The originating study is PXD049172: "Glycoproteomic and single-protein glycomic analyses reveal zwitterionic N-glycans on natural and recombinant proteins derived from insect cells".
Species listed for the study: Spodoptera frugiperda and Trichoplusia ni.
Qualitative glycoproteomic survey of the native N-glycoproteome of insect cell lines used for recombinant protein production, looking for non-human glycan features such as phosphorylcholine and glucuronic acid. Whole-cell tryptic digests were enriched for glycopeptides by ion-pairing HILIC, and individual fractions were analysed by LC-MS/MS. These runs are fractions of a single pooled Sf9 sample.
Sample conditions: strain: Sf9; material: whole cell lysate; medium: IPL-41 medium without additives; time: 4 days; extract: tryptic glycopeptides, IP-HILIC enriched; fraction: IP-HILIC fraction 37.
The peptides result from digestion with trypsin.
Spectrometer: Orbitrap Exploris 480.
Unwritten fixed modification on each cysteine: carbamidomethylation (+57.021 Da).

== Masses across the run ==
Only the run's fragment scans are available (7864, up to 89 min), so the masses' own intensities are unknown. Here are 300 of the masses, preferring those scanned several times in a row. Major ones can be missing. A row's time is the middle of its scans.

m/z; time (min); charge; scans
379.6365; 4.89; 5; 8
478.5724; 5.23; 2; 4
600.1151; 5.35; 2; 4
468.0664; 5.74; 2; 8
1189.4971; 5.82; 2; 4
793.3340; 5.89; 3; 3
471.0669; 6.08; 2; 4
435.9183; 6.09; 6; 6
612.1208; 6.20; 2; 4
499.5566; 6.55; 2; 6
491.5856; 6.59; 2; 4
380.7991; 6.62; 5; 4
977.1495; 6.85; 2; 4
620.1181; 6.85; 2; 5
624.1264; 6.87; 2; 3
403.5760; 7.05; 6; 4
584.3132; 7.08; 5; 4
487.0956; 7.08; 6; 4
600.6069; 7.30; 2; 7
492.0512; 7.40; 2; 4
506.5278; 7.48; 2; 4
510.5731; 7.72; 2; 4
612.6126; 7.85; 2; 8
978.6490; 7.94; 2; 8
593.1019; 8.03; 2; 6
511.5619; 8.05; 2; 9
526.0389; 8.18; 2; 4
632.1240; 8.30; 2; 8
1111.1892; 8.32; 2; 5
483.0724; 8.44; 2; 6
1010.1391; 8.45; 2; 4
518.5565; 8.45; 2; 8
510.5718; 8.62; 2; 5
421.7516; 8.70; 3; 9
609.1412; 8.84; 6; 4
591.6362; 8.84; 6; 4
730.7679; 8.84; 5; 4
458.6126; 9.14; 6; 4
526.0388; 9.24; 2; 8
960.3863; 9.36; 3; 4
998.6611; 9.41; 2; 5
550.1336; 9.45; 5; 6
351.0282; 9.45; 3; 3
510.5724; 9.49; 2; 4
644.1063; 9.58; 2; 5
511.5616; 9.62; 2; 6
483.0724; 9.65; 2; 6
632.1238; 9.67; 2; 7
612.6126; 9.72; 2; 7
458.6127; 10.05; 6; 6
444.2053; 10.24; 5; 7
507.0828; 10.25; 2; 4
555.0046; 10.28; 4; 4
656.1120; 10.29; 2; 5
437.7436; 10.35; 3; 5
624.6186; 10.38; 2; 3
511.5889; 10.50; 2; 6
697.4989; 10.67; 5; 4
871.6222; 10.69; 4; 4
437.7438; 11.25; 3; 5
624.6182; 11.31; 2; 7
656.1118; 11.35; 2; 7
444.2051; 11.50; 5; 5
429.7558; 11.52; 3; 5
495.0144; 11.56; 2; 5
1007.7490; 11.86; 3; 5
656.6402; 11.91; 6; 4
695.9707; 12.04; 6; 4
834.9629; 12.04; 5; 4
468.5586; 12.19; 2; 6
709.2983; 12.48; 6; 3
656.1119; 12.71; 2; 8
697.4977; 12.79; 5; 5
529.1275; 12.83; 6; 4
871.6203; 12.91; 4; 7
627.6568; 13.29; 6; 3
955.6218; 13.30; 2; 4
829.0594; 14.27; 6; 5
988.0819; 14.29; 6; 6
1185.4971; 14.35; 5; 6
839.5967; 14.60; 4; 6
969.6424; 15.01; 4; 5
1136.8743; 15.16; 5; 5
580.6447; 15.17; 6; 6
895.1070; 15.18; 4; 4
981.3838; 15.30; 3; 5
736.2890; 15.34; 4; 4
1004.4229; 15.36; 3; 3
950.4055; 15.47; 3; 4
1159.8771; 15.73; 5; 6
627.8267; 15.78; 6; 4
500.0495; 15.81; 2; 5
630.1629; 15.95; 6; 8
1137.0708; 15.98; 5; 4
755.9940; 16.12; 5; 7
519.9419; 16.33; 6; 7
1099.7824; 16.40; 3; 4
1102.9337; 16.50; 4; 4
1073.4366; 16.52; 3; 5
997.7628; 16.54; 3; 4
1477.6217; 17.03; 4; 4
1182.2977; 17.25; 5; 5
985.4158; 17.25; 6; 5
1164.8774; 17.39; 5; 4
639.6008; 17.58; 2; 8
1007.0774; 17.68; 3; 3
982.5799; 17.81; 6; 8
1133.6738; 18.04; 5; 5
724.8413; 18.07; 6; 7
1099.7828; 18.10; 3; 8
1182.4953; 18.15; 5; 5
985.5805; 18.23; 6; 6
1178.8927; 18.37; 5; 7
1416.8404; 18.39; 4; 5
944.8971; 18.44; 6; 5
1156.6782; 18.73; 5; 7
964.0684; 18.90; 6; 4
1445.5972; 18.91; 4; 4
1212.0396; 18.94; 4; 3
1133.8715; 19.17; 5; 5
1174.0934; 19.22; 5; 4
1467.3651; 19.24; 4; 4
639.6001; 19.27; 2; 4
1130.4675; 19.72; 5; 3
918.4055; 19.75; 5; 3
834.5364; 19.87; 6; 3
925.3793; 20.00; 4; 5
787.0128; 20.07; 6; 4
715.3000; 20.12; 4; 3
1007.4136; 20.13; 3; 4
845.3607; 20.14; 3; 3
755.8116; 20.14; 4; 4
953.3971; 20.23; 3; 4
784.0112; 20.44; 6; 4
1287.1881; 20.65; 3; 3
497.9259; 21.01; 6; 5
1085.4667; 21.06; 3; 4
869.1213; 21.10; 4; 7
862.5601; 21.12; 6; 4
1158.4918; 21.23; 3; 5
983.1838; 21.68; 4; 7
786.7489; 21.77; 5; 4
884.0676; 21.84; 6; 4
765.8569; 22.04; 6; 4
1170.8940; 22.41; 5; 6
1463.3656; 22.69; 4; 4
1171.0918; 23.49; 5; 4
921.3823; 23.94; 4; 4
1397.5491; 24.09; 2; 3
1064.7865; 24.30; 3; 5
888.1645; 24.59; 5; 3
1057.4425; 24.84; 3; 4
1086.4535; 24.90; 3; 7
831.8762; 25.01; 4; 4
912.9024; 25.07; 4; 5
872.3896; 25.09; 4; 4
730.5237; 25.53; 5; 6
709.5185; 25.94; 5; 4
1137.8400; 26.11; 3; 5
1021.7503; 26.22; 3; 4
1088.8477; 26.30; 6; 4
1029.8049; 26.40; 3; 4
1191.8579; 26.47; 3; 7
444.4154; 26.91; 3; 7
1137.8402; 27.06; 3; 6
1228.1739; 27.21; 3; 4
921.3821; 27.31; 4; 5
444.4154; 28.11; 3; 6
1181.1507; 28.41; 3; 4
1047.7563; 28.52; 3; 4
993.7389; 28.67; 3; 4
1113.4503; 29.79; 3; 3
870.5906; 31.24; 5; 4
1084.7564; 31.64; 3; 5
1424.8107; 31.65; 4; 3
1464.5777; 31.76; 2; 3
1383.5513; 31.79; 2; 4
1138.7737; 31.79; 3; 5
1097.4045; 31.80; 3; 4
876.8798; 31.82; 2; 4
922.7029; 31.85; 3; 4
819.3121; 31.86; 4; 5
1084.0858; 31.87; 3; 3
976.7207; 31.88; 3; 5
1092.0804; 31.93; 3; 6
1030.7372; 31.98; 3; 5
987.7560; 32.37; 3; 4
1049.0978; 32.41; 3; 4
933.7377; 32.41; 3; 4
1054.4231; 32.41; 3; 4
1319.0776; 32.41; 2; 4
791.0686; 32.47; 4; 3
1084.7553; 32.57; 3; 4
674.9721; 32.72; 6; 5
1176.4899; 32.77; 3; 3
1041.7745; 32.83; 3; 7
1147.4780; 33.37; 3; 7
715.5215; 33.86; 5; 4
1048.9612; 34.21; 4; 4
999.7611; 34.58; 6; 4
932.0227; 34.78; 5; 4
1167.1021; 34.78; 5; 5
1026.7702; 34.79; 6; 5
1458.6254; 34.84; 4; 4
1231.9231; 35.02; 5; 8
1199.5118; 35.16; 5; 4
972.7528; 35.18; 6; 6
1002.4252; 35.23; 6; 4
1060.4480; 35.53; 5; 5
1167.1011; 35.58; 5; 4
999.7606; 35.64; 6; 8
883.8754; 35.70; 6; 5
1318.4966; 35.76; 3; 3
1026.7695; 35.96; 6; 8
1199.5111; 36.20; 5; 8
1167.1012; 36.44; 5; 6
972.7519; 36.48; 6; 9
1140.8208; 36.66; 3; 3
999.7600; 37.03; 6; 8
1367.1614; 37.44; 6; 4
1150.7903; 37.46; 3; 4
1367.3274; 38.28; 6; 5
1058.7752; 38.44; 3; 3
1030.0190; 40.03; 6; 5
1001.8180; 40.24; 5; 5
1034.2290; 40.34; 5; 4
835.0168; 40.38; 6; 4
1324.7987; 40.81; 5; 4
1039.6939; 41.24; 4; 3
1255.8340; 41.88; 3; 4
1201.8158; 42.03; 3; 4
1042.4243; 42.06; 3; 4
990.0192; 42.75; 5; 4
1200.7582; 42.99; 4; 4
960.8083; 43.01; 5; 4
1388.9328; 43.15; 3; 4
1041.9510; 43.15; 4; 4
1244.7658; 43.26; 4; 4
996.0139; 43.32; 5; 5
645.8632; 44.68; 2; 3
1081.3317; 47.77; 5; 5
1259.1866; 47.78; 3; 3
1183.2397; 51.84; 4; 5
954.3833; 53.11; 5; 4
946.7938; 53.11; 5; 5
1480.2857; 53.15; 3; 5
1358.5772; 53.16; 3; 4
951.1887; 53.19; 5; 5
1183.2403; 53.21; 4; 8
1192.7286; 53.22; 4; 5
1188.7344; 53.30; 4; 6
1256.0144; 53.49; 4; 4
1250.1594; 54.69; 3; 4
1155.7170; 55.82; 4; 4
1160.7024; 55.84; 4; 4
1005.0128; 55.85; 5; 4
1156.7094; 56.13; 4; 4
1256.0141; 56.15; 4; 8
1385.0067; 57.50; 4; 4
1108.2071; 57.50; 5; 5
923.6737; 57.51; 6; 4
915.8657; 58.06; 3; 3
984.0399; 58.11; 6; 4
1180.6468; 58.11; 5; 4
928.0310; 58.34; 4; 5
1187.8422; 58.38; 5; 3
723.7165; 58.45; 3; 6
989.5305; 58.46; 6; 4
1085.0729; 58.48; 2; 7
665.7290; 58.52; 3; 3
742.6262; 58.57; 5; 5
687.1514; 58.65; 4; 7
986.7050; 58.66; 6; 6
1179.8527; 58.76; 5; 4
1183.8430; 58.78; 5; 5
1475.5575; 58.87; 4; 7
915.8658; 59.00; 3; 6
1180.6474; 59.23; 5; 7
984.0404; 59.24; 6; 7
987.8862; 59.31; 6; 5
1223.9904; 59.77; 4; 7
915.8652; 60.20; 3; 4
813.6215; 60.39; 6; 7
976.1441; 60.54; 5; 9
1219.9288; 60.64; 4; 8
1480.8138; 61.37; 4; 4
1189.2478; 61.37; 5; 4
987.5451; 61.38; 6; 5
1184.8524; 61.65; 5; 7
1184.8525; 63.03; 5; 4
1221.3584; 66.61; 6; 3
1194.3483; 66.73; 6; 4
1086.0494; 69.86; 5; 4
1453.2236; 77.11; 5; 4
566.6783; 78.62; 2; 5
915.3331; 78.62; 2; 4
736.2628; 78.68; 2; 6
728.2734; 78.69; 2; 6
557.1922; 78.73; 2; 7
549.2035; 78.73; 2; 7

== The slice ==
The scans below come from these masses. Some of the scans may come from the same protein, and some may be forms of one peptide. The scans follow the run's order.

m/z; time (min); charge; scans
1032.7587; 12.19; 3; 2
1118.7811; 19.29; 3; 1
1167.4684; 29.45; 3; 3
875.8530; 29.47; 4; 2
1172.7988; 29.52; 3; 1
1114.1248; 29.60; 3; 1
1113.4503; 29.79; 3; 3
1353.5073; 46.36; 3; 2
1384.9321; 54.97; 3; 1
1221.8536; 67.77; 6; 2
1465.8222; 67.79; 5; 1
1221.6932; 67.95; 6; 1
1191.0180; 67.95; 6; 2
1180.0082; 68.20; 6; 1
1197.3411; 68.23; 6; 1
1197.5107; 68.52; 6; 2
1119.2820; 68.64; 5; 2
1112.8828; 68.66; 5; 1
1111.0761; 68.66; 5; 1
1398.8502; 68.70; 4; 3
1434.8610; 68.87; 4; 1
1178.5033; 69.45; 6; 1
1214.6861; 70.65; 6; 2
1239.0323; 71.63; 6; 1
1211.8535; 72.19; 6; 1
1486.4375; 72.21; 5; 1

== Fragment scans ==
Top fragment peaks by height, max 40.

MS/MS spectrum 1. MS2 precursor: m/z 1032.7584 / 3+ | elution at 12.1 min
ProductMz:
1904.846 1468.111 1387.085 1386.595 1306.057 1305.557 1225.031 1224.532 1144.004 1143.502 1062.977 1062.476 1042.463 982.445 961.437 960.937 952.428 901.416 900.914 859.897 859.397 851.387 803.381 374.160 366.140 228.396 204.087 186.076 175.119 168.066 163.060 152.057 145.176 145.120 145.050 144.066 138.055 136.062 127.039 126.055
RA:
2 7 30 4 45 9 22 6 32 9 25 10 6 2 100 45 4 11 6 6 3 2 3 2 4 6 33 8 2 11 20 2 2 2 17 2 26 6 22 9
Assignment: GCRPTN[Glycan:HexNAc2Hex6]ASAGPLCSNR (prob. 0.90)
Source protein: Integrin beta (SFRICE_000565, A0A2H1WGL4)
Assigned peaks:
- HexNAc fragment oxonium, 138.06
- HexNAc fragment oxonium, 144.07
- HexNAc-2H2O oxonium, 168.07
- y_1, 175.12
- HexNAc-H2O oxonium, 186.08
- HexNAc oxonium, 204.09
- HexHexNAc oxonium, 366.14
- b_3, 374.16
- y_7, 803.38
- Y0²⁺, 859.40
- Y0²⁺ 13C, 859.90
- Y1²⁺, 960.94
- y_9, 961.44
- Y2²⁺, 1062.48
- Y2²⁺ 13C, 1062.98
- Y3²⁺, 1143.50
- Y4²⁺, 1224.53
- Y5²⁺, 1305.56

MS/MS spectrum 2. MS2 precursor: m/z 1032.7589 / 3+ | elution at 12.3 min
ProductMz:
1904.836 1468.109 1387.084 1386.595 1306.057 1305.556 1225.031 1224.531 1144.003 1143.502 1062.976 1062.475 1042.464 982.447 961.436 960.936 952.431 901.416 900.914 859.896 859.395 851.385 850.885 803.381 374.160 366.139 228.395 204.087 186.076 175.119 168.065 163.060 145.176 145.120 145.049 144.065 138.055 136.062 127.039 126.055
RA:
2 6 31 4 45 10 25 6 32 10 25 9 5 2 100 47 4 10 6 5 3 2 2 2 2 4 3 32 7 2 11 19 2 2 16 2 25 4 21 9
Assignment: GCRPTN[Glycan:HexNAc2Hex6]ASAGPLCSNR (prob. 0.90)
Source protein: Integrin beta (SFRICE_000565, A0A2H1WGL4)
Assigned peaks:
- HexNAc fragment oxonium, 138.06
- HexNAc fragment oxonium, 144.07
- HexNAc-2H2O oxonium, 168.07
- y_1, 175.12
- HexNAc-H2O oxonium, 186.08
- HexNAc oxonium, 204.09
- HexHexNAc oxonium, 366.14
- b_3, 374.16
- y_7, 803.38
- Y0²⁺, 859.40
- Y0²⁺ 13C, 859.90
- Y1²⁺, 960.94
- y_9, 961.44
- Y2²⁺, 1062.48
- Y3²⁺, 1143.50
- Y4²⁺, 1224.53
- Y5²⁺, 1305.56

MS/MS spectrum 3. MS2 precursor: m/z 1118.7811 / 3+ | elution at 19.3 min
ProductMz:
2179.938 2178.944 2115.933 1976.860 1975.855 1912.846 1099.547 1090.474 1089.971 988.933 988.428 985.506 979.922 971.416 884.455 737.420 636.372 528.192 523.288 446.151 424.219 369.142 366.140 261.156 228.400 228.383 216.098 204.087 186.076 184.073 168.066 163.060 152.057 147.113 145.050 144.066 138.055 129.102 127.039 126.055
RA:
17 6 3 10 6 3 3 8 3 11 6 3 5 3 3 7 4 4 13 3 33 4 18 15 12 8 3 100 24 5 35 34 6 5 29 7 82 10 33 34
Assignment: TNDDSETN[Glycan:HexNAc2Hex6]NTM[Oxidation]TLVYNK (prob. 0.90)
Source protein: Lysosome-associated membrane glycoprotein 5 (LOC118273223, A0A9R0DA81)
Assigned peaks:
- y_1-H2O, 129.10
- HexNAc fragment oxonium, 138.06
- HexNAc fragment oxonium, 144.07
- y_1, 147.11
- HexNAc-2H2O oxonium, 168.07
- HexNAc-H2O oxonium, 186.08
- HexNAc oxonium, 204.09
- b_2, 216.10
- y_2, 261.16
- HexHexNAc oxonium, 366.14
- y_3, 424.22
- b_4, 446.15
- y_4, 523.29
- Hex2HexNAc oxonium, 528.19
- y_5, 636.37
- y_6, 737.42
- y_7, 884.46
- y_8, 985.51
- Y0²⁺, 988.43
- Y0²⁺ 13C, 988.93
- Y1²⁺, 1089.97
- y_9, 1099.55
- Y0, 1975.86
- Y0 13C, 1976.86
- Y1, 2178.94

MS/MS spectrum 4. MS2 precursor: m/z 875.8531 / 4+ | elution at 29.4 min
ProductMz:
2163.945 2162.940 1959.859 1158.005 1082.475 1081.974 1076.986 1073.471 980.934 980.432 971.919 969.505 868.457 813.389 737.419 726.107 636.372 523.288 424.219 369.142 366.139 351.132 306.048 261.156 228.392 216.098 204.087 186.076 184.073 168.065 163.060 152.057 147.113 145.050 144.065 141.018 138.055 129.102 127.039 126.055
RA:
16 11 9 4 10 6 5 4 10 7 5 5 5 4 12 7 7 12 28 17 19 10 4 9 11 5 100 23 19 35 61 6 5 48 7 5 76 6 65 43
Assignment: TNDDSETN[Glycan:HexNAc2Hex7]NTMTLVYNK (prob. 0.90)
Source protein: Lysosome-associated membrane glycoprotein 5 (LOC118273223, A0A9R0DA81)
Assigned peaks:
- y_1-H2O, 129.10
- HexNAc fragment oxonium, 138.06
- HexNAc fragment oxonium, 144.07
- y_1, 147.11
- HexNAc-2H2O oxonium, 168.07
- HexNAc-H2O oxonium, 186.08
- HexNAc oxonium, 204.09
- b_2, 216.10
- y_2, 261.16
- HexHexNAc oxonium, 366.14
- y_3, 424.22
- y_4, 523.29
- y_5, 636.37
- y_6, 737.42
- y_7, 868.46
- y_8, 969.51
- Y0²⁺, 980.43
- Y0²⁺ 13C, 980.93
- Y1²⁺, 1081.97
- Y1²⁺ 13C, 1082.48
- Y0, 1959.86
- Y1, 2162.94
- Y1 13C, 2163.95

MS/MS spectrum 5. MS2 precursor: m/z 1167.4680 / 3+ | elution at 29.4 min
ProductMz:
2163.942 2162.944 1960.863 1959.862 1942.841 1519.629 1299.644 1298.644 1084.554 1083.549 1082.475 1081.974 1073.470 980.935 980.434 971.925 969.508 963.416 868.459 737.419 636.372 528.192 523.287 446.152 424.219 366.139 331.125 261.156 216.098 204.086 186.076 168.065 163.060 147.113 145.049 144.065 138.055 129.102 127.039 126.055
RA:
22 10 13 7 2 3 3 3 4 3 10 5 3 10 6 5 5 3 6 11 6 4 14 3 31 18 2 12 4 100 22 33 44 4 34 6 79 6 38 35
Assignment: TNDDSETN[Glycan:HexNAc2Hex7]NTMTLVYNK (prob. 0.90)
Source protein: Lysosome-associated membrane glycoprotein 5 (LOC118273223, A0A9R0DA81)
Assigned peaks:
- y_1-H2O, 129.10
- HexNAc fragment oxonium, 138.06
- HexNAc fragment oxonium, 144.07
- y_1, 147.11
- HexNAc-2H2O oxonium, 168.07
- HexNAc-H2O oxonium, 186.08
- HexNAc oxonium, 204.09
- b_2, 216.10
- y_2, 261.16
- b_3, 331.13
- HexHexNAc oxonium, 366.14
- y_3, 424.22
- b_4, 446.15
- y_4, 523.29
- Hex2HexNAc oxonium, 528.19
- y_5, 636.37
- y_6, 737.42
- y_7, 868.46
- y_8, 969.51
- Y0²⁺, 980.43
- Y0²⁺ 13C, 980.94
- Y1²⁺, 1081.97
- Y1²⁺ 13C, 1082.48
- y_9, 1083.55
- y_9 13C, 1084.55
- y_11, 1298.64
- y_11 13C, 1299.64
- b_14-NH3, 1519.63
- Y0, 1959.86
- Y0 13C, 1960.86
- Y1, 2162.94
- Y1 13C, 2163.94

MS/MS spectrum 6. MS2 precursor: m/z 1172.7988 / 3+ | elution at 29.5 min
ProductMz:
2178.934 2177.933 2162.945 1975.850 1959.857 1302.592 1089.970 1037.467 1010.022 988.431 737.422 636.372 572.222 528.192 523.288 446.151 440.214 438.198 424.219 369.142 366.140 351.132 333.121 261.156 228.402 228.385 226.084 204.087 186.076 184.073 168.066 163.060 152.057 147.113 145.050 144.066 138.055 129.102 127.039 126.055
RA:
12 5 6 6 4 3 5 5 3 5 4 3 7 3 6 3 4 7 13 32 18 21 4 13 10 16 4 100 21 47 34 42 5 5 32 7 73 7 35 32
Assignment: TNDDSETN[Glycan:HexNAc2Hex7]NTM[Oxidation]TLVYNK (prob. 0.90)
Source protein: Lysosome-associated membrane glycoprotein 5 (LOC118273223, A0A9R0DA81)
Assigned peaks:
- y_1-H2O, 129.10
- HexNAc fragment oxonium, 138.06
- HexNAc fragment oxonium, 144.07
- y_1, 147.11
- HexNAc-2H2O oxonium, 168.07
- HexNAc-H2O oxonium, 186.08
- HexNAc oxonium, 204.09
- y_2, 261.16
- HexHexNAc oxonium, 366.14
- y_3, 424.22
- b_4, 446.15
- y_4, 523.29
- Hex2HexNAc oxonium, 528.19
- y_5, 636.37
- y_6, 737.42
- Y0²⁺, 988.43
- Y1²⁺, 1089.97
- Y0, 1975.85
- Y1, 2178.93

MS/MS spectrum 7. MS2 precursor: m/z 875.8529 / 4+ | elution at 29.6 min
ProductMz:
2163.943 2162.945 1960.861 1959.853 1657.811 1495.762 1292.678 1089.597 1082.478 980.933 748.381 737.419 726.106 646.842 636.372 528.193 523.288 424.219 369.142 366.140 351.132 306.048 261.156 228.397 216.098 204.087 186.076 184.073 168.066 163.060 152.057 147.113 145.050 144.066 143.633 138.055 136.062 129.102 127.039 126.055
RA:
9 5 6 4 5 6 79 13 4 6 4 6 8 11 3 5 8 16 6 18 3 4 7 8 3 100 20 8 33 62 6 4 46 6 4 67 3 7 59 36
Assignment: TNDDSETN[Glycan:HexNAc2Hex7]NTMTLVYNK (prob. 0.90)
Source protein: Lysosome-associated membrane glycoprotein 5 (LOC118273223, A0A9R0DA81)
Assigned peaks:
- y_1-H2O, 129.10
- HexNAc fragment oxonium, 138.06
- HexNAc fragment oxonium, 144.07
- y_1, 147.11
- HexNAc-2H2O oxonium, 168.07
- HexNAc-H2O oxonium, 186.08
- HexNAc oxonium, 204.09
- b_2, 216.10
- y_2, 261.16
- HexHexNAc oxonium, 366.14
- y_3, 424.22
- y_4, 523.29
- Hex2HexNAc oxonium, 528.19
- y_5, 636.37
- y_6, 737.42
- Y0, 1959.85
- Y0 13C, 1960.86
- Y1, 2162.95
- Y1 13C, 2163.94

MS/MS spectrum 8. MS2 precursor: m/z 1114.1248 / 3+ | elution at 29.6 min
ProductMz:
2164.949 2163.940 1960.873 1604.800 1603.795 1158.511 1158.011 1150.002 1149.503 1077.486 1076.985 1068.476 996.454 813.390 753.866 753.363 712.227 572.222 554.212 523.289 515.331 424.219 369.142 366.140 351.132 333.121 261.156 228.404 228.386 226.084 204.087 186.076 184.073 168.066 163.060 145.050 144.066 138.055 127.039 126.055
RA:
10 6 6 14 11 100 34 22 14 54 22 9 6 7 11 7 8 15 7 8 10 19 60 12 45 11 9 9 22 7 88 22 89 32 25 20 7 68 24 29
Assignment: no reliable match

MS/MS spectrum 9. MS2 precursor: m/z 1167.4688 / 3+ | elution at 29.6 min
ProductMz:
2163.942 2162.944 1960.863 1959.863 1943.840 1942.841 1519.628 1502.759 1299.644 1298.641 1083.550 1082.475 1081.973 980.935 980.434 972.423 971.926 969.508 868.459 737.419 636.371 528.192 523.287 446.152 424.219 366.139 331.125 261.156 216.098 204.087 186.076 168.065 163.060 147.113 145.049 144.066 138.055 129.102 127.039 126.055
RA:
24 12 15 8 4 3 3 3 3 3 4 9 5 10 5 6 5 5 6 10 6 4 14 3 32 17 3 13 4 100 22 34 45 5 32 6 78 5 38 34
Assignment: TNDDSETN[Glycan:HexNAc2Hex7]NTMTLVYNK (prob. 0.90)
Source protein: Lysosome-associated membrane glycoprotein 5 (LOC118273223, A0A9R0DA81)
Assigned peaks:
- y_1-H2O, 129.10
- HexNAc fragment oxonium, 138.06
- HexNAc fragment oxonium, 144.07
- y_1, 147.11
- HexNAc-2H2O oxonium, 168.07
- HexNAc-H2O oxonium, 186.08
- HexNAc oxonium, 204.09
- b_2, 216.10
- y_2, 261.16
- b_3, 331.13
- HexHexNAc oxonium, 366.14
- y_3, 424.22
- b_4, 446.15
- y_4, 523.29
- Hex2HexNAc oxonium, 528.19
- y_5, 636.37
- y_6, 737.42
- y_7, 868.46
- y_8, 969.51
- Y0²⁺, 980.43
- Y0²⁺ 13C, 980.94
- Y1²⁺, 1081.97
- Y1²⁺ 13C, 1082.48
- y_9, 1083.55
- y_11, 1298.64
- y_11 13C, 1299.64
- b_14-NH3, 1519.63
- Y0, 1959.86
- Y0 13C, 1960.86
- Y1, 2162.94
- Y1 13C, 2163.94

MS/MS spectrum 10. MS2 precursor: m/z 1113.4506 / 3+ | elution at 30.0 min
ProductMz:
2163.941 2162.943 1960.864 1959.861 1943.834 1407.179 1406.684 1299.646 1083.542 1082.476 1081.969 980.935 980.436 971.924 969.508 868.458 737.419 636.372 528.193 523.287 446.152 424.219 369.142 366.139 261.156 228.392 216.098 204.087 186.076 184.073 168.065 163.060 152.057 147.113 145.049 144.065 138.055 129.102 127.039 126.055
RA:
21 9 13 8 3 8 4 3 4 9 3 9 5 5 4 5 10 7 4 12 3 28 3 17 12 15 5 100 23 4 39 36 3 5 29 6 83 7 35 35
Assignment: TNDDSETN[Glycan:HexNAc2Hex6]NTMTLVYNK (prob. 0.90)
Source protein: Lysosome-associated membrane glycoprotein 5 (LOC118273223, A0A9R0DA81)
Assigned peaks:
- y_1-H2O, 129.10
- HexNAc fragment oxonium, 138.06
- HexNAc fragment oxonium, 144.07
- y_1, 147.11
- HexNAc-2H2O oxonium, 168.07
- HexNAc-H2O oxonium, 186.08
- HexNAc oxonium, 204.09
- b_2, 216.10
- y_2, 261.16
- HexHexNAc oxonium, 366.14
- y_3, 424.22
- b_4, 446.15
- y_4, 523.29
- Hex2HexNAc oxonium, 528.19
- y_5, 636.37
- y_6, 737.42
- y_7, 868.46
- y_8, 969.51
- Y0²⁺, 980.44
- Y0²⁺ 13C, 980.94
- Y1²⁺, 1081.97
- y_9, 1083.54
- Y0, 1959.86
- Y0 13C, 1960.86
- Y1, 2162.94
- Y1 13C, 2163.94

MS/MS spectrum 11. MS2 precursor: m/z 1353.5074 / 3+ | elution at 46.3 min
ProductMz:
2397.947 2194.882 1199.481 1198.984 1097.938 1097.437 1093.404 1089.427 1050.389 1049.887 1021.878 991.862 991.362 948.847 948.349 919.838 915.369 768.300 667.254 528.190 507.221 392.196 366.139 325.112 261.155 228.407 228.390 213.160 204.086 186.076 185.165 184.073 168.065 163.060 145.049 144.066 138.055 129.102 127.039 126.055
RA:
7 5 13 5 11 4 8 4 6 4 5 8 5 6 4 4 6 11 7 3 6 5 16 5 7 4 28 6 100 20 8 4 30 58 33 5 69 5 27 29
Assignment: VISGPFCECDN[Glycan:HexNAc2Hex9]FTCDMNK (prob. 0.90)
Source protein: Integrin beta (SFRICE_000565, A0A2H1WGL4)
Assigned peaks:
- y_1-H2O, 129.10
- HexNAc fragment oxonium, 138.06
- HexNAc fragment oxonium, 144.07
- HexNAc-2H2O oxonium, 168.07
- a_2, 185.17
- HexNAc-H2O oxonium, 186.08
- HexNAc oxonium, 204.09
- b_2, 213.16
- y_2, 261.16
- HexHexNAc oxonium, 366.14
- y_3, 392.20
- y_4, 507.22
- Hex2HexNAc oxonium, 528.19
- y_5, 667.25
- y_6, 768.30
- y_7, 915.37
- y_16²⁺, 991.36
- y_16²⁺ 13C, 991.86
- Y0²⁺, 1097.44
- Y1²⁺, 1198.98
- Y1²⁺ 13C, 1199.48

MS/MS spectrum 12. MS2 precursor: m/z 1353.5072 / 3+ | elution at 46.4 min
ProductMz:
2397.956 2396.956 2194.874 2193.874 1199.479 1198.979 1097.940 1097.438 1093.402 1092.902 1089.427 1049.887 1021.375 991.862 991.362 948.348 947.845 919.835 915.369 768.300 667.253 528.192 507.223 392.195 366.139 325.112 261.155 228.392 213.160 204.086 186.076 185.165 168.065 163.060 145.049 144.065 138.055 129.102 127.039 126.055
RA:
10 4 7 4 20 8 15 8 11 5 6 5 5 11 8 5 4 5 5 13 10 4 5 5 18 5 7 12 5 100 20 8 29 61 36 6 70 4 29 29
Assignment: VISGPFCECDN[Glycan:HexNAc2Hex9]FTCDMNK (prob. 0.90)
Source protein: Integrin beta (SFRICE_000565, A0A2H1WGL4)
Assigned peaks:
- y_1-H2O, 129.10
- HexNAc fragment oxonium, 138.06
- HexNAc fragment oxonium, 144.07
- HexNAc-2H2O oxonium, 168.07
- a_2, 185.17
- HexNAc-H2O oxonium, 186.08
- HexNAc oxonium, 204.09
- b_2, 213.16
- y_2, 261.16
- HexHexNAc oxonium, 366.14
- y_3, 392.20
- y_4, 507.22
- Hex2HexNAc oxonium, 528.19
- y_5, 667.25
- y_6, 768.30
- y_7, 915.37
- y_15²⁺, 947.85
- y_15²⁺ 13C, 948.35
- y_16²⁺, 991.36
- y_16²⁺ 13C, 991.86
- Y0²⁺, 1097.44
- Y0²⁺ 13C, 1097.94
- Y1²⁺, 1198.98
- Y1²⁺ 13C, 1199.48
- Y0, 2193.87
- Y0 13C, 2194.87
- Y1, 2396.96
- Y1 13C, 2397.96

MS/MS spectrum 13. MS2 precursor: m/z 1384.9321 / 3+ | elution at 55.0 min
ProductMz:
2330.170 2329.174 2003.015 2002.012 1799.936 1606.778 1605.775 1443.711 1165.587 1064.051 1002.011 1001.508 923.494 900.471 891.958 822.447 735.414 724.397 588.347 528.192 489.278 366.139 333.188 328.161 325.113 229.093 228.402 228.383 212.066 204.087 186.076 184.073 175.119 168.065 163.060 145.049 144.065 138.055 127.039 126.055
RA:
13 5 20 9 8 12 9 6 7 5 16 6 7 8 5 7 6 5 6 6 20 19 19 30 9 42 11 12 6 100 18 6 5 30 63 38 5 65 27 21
Assignment: no confident match

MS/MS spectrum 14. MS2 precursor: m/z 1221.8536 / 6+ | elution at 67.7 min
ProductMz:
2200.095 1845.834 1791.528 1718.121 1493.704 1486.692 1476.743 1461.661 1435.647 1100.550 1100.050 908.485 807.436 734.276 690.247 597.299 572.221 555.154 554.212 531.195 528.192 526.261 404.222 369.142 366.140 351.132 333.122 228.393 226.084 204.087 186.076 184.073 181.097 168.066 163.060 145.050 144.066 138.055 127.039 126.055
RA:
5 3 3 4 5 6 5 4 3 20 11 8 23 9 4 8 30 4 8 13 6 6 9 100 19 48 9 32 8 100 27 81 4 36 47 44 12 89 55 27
Assignment: none found

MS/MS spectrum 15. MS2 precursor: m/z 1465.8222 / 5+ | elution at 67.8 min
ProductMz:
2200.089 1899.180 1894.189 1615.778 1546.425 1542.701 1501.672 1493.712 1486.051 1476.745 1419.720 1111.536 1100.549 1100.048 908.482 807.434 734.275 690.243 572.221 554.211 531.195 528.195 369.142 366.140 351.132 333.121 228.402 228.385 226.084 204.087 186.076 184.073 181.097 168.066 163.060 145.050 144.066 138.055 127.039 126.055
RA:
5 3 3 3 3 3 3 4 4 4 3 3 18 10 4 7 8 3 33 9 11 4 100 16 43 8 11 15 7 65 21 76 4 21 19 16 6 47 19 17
Assignment: unknown

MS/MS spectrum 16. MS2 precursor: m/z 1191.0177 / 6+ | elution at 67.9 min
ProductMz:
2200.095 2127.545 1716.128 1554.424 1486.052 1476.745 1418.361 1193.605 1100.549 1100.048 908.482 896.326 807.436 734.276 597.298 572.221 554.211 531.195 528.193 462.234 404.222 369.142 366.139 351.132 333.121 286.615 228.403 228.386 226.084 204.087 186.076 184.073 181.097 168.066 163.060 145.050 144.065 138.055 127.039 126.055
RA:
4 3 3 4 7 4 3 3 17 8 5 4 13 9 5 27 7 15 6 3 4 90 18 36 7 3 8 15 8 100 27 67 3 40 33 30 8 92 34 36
Assignment: none found

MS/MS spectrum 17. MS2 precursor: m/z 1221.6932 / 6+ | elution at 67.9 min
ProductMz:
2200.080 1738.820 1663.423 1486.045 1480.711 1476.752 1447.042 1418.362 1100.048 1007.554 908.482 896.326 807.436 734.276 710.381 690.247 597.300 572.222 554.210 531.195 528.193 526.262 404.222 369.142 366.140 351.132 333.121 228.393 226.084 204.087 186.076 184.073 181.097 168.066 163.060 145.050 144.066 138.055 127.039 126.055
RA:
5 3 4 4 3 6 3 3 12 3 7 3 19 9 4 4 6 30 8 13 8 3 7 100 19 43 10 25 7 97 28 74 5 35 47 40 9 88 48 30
Assignment: no peptide assigned

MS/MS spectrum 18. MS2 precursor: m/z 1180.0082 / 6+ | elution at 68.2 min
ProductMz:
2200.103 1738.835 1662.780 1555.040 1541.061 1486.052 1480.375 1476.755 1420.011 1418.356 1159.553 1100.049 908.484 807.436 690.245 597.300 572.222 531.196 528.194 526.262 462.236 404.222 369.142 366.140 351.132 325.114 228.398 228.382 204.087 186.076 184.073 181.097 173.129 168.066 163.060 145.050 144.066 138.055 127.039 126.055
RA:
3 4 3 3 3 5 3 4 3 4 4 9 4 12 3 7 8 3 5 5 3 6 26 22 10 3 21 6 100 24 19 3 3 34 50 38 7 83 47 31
Assignment: no confident match

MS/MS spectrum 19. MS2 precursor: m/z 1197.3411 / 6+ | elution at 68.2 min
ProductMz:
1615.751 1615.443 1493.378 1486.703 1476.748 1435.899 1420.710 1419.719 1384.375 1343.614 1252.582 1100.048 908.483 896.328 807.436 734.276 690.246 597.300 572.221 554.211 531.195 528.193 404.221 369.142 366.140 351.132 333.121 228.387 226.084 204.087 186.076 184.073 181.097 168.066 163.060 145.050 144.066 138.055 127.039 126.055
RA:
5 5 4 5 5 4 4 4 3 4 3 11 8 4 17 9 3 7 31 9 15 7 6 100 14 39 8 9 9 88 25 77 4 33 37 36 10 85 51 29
Assignment: unidentified

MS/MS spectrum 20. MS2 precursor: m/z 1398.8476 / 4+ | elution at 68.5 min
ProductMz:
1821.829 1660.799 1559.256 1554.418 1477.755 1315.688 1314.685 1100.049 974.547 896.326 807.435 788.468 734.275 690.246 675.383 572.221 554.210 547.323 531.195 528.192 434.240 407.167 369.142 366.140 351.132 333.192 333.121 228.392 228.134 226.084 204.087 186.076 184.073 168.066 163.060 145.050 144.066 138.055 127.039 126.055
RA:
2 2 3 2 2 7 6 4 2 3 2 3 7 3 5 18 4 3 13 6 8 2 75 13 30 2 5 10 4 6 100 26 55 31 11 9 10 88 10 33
Assignment: unidentified

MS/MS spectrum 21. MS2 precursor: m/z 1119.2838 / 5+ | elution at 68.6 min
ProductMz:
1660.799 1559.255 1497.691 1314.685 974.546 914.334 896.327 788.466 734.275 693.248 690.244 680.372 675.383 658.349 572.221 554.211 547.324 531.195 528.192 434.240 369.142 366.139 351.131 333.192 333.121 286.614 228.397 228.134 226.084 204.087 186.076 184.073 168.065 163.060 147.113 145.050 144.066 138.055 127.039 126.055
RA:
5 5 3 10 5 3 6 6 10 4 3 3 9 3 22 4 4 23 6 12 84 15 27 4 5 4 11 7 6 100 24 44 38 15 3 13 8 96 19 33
Assignment: unidentified

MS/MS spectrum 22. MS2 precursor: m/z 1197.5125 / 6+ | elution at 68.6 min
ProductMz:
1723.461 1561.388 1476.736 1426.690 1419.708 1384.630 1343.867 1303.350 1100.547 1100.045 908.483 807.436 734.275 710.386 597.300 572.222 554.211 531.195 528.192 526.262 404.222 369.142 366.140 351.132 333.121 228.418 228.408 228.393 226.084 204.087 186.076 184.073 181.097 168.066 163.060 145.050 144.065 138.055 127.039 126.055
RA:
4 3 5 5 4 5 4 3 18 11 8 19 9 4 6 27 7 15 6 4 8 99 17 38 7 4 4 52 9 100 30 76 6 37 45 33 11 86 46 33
Assignment: no reliable match

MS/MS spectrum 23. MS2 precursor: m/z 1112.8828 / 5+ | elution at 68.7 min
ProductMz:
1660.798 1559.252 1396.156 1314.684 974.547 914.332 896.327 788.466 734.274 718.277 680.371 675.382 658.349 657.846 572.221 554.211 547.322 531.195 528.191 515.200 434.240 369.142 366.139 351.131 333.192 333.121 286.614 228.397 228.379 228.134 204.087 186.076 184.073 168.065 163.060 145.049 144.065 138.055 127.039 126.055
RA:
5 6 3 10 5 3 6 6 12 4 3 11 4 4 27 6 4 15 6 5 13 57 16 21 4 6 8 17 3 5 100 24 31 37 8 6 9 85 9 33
Assignment: none found

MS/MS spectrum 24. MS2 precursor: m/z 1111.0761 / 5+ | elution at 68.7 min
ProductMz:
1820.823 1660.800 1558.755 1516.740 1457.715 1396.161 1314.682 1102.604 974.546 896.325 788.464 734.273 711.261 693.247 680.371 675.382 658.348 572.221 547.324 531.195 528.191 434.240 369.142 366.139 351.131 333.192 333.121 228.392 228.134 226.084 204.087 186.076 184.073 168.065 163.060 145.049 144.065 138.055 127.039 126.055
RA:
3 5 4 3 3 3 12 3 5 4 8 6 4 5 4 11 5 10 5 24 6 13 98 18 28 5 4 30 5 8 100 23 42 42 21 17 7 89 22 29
Assignment: no confident match

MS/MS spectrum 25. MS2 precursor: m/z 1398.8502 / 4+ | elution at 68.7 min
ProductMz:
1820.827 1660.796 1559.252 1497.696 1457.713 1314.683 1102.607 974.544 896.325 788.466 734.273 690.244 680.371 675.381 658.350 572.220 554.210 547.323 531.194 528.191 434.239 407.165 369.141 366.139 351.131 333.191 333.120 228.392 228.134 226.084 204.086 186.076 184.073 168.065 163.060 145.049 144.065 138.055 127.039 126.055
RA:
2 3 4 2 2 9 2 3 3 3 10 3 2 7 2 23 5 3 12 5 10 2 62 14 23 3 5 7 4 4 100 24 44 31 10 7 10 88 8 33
Assignment: unidentified

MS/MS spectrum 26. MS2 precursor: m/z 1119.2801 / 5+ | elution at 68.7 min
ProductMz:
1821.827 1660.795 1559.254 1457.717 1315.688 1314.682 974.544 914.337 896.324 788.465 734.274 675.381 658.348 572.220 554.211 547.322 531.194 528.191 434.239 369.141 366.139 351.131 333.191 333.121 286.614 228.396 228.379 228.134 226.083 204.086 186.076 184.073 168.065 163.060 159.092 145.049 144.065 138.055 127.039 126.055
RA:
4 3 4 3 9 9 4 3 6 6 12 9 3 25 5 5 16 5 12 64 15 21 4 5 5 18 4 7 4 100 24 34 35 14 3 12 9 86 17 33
Assignment: unidentified

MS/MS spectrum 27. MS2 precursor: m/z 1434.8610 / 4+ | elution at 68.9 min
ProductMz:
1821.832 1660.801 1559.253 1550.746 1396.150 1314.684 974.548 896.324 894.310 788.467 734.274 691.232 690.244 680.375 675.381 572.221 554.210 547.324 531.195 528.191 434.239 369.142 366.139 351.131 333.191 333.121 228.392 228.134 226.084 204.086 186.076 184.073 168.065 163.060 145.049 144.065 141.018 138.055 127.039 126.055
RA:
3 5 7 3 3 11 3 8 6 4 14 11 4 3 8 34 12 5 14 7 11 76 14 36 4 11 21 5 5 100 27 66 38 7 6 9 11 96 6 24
Assignment: unknown

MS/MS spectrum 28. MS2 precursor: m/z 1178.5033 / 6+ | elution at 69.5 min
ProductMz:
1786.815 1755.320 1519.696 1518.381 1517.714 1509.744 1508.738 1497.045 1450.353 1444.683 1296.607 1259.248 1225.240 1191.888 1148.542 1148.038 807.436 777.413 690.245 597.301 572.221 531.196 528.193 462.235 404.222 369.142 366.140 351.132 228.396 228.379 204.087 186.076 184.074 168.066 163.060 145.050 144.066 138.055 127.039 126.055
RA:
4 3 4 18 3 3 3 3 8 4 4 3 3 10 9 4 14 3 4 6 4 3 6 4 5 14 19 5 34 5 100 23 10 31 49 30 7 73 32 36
Assignment: no reliable match

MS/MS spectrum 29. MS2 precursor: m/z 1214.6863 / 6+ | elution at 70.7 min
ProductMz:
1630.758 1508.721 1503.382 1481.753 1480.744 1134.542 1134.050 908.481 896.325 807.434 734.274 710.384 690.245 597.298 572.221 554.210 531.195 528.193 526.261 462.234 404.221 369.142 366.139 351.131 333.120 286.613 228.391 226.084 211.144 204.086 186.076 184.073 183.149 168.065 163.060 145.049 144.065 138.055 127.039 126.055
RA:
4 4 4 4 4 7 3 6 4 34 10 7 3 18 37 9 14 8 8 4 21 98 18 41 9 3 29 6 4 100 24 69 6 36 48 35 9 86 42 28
Assignment: no peptide assigned

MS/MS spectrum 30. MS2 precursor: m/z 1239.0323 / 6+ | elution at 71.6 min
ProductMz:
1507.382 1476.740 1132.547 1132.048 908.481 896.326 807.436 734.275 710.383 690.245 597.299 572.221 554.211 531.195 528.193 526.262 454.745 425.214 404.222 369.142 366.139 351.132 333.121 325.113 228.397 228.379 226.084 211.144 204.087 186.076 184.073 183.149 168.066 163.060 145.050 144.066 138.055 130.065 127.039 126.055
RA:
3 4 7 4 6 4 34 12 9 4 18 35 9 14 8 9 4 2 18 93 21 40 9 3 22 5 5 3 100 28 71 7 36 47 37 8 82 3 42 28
Assignment: none found

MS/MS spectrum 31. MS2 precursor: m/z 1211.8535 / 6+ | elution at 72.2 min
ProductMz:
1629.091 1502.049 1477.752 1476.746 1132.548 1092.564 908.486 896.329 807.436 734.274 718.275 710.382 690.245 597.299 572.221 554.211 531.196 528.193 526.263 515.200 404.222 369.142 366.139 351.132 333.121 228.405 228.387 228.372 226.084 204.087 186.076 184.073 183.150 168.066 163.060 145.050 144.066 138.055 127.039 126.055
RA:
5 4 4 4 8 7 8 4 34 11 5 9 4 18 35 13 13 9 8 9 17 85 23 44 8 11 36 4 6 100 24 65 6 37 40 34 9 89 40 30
Assignment: no confident match

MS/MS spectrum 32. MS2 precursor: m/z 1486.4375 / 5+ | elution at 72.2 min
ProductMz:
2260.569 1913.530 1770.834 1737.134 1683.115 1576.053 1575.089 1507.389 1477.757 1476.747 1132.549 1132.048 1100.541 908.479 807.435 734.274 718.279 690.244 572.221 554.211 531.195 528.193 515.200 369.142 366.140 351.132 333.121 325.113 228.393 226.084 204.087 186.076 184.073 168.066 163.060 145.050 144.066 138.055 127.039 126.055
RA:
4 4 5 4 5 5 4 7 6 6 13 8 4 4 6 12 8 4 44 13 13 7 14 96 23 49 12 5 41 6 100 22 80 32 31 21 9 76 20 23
Assignment: no reliable match

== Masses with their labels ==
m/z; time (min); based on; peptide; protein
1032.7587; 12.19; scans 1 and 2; GCRPTN[Glycan:HexNAc2Hex6]ASAGPLCSNR; Integrin beta (A0A2H1WGL4)
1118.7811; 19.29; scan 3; TNDDSETN[Glycan:HexNAc2Hex6]NTM[Oxidation]TLVYNK; Lysosome-associated membrane glycoprotein 5 (A0A9R0DA81)
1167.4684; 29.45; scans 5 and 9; TNDDSETN[Glycan:HexNAc2Hex7]NTMTLVYNK; Lysosome-associated membrane glycoprotein 5 (A0A9R0DA81)
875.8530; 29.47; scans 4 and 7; TNDDSETN[Glycan:HexNAc2Hex7]NTMTLVYNK; Lysosome-associated membrane glycoprotein 5 (A0A9R0DA81)
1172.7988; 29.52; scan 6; TNDDSETN[Glycan:HexNAc2Hex7]NTM[Oxidation]TLVYNK; Lysosome-associated membrane glycoprotein 5 (A0A9R0DA81)
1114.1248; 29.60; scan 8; not assigned; -
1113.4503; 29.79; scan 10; TNDDSETN[Glycan:HexNAc2Hex6]NTMTLVYNK; Lysosome-associated membrane glycoprotein 5 (A0A9R0DA81)
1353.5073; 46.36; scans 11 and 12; VISGPFCECDN[Glycan:HexNAc2Hex9]FTCDMNK; Integrin beta (A0A2H1WGL4)
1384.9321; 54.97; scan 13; not assigned; -
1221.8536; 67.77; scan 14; not assigned; -
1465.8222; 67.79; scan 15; not assigned; -
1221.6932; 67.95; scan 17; not assigned; -
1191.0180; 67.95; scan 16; not assigned; -
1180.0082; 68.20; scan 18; not assigned; -
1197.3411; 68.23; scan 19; not assigned; -
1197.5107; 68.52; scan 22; not assigned; -
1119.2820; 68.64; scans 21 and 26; not assigned; -
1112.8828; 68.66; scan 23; not assigned; -
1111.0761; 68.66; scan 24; not assigned; -
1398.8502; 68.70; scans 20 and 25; not assigned; -
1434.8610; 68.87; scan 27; not assigned; -
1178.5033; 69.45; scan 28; not assigned; -
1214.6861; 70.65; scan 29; not assigned; -
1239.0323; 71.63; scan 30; not assigned; -
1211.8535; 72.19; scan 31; not assigned; -
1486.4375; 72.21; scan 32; not assigned; -

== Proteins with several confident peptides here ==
- Scans 1, 2, 11 and 12: 2 peptides of Integrin beta (SFRICE_000565, A0A2H1WGL4). These scans cover residues 548-563 and 582-599 of its 838 residues.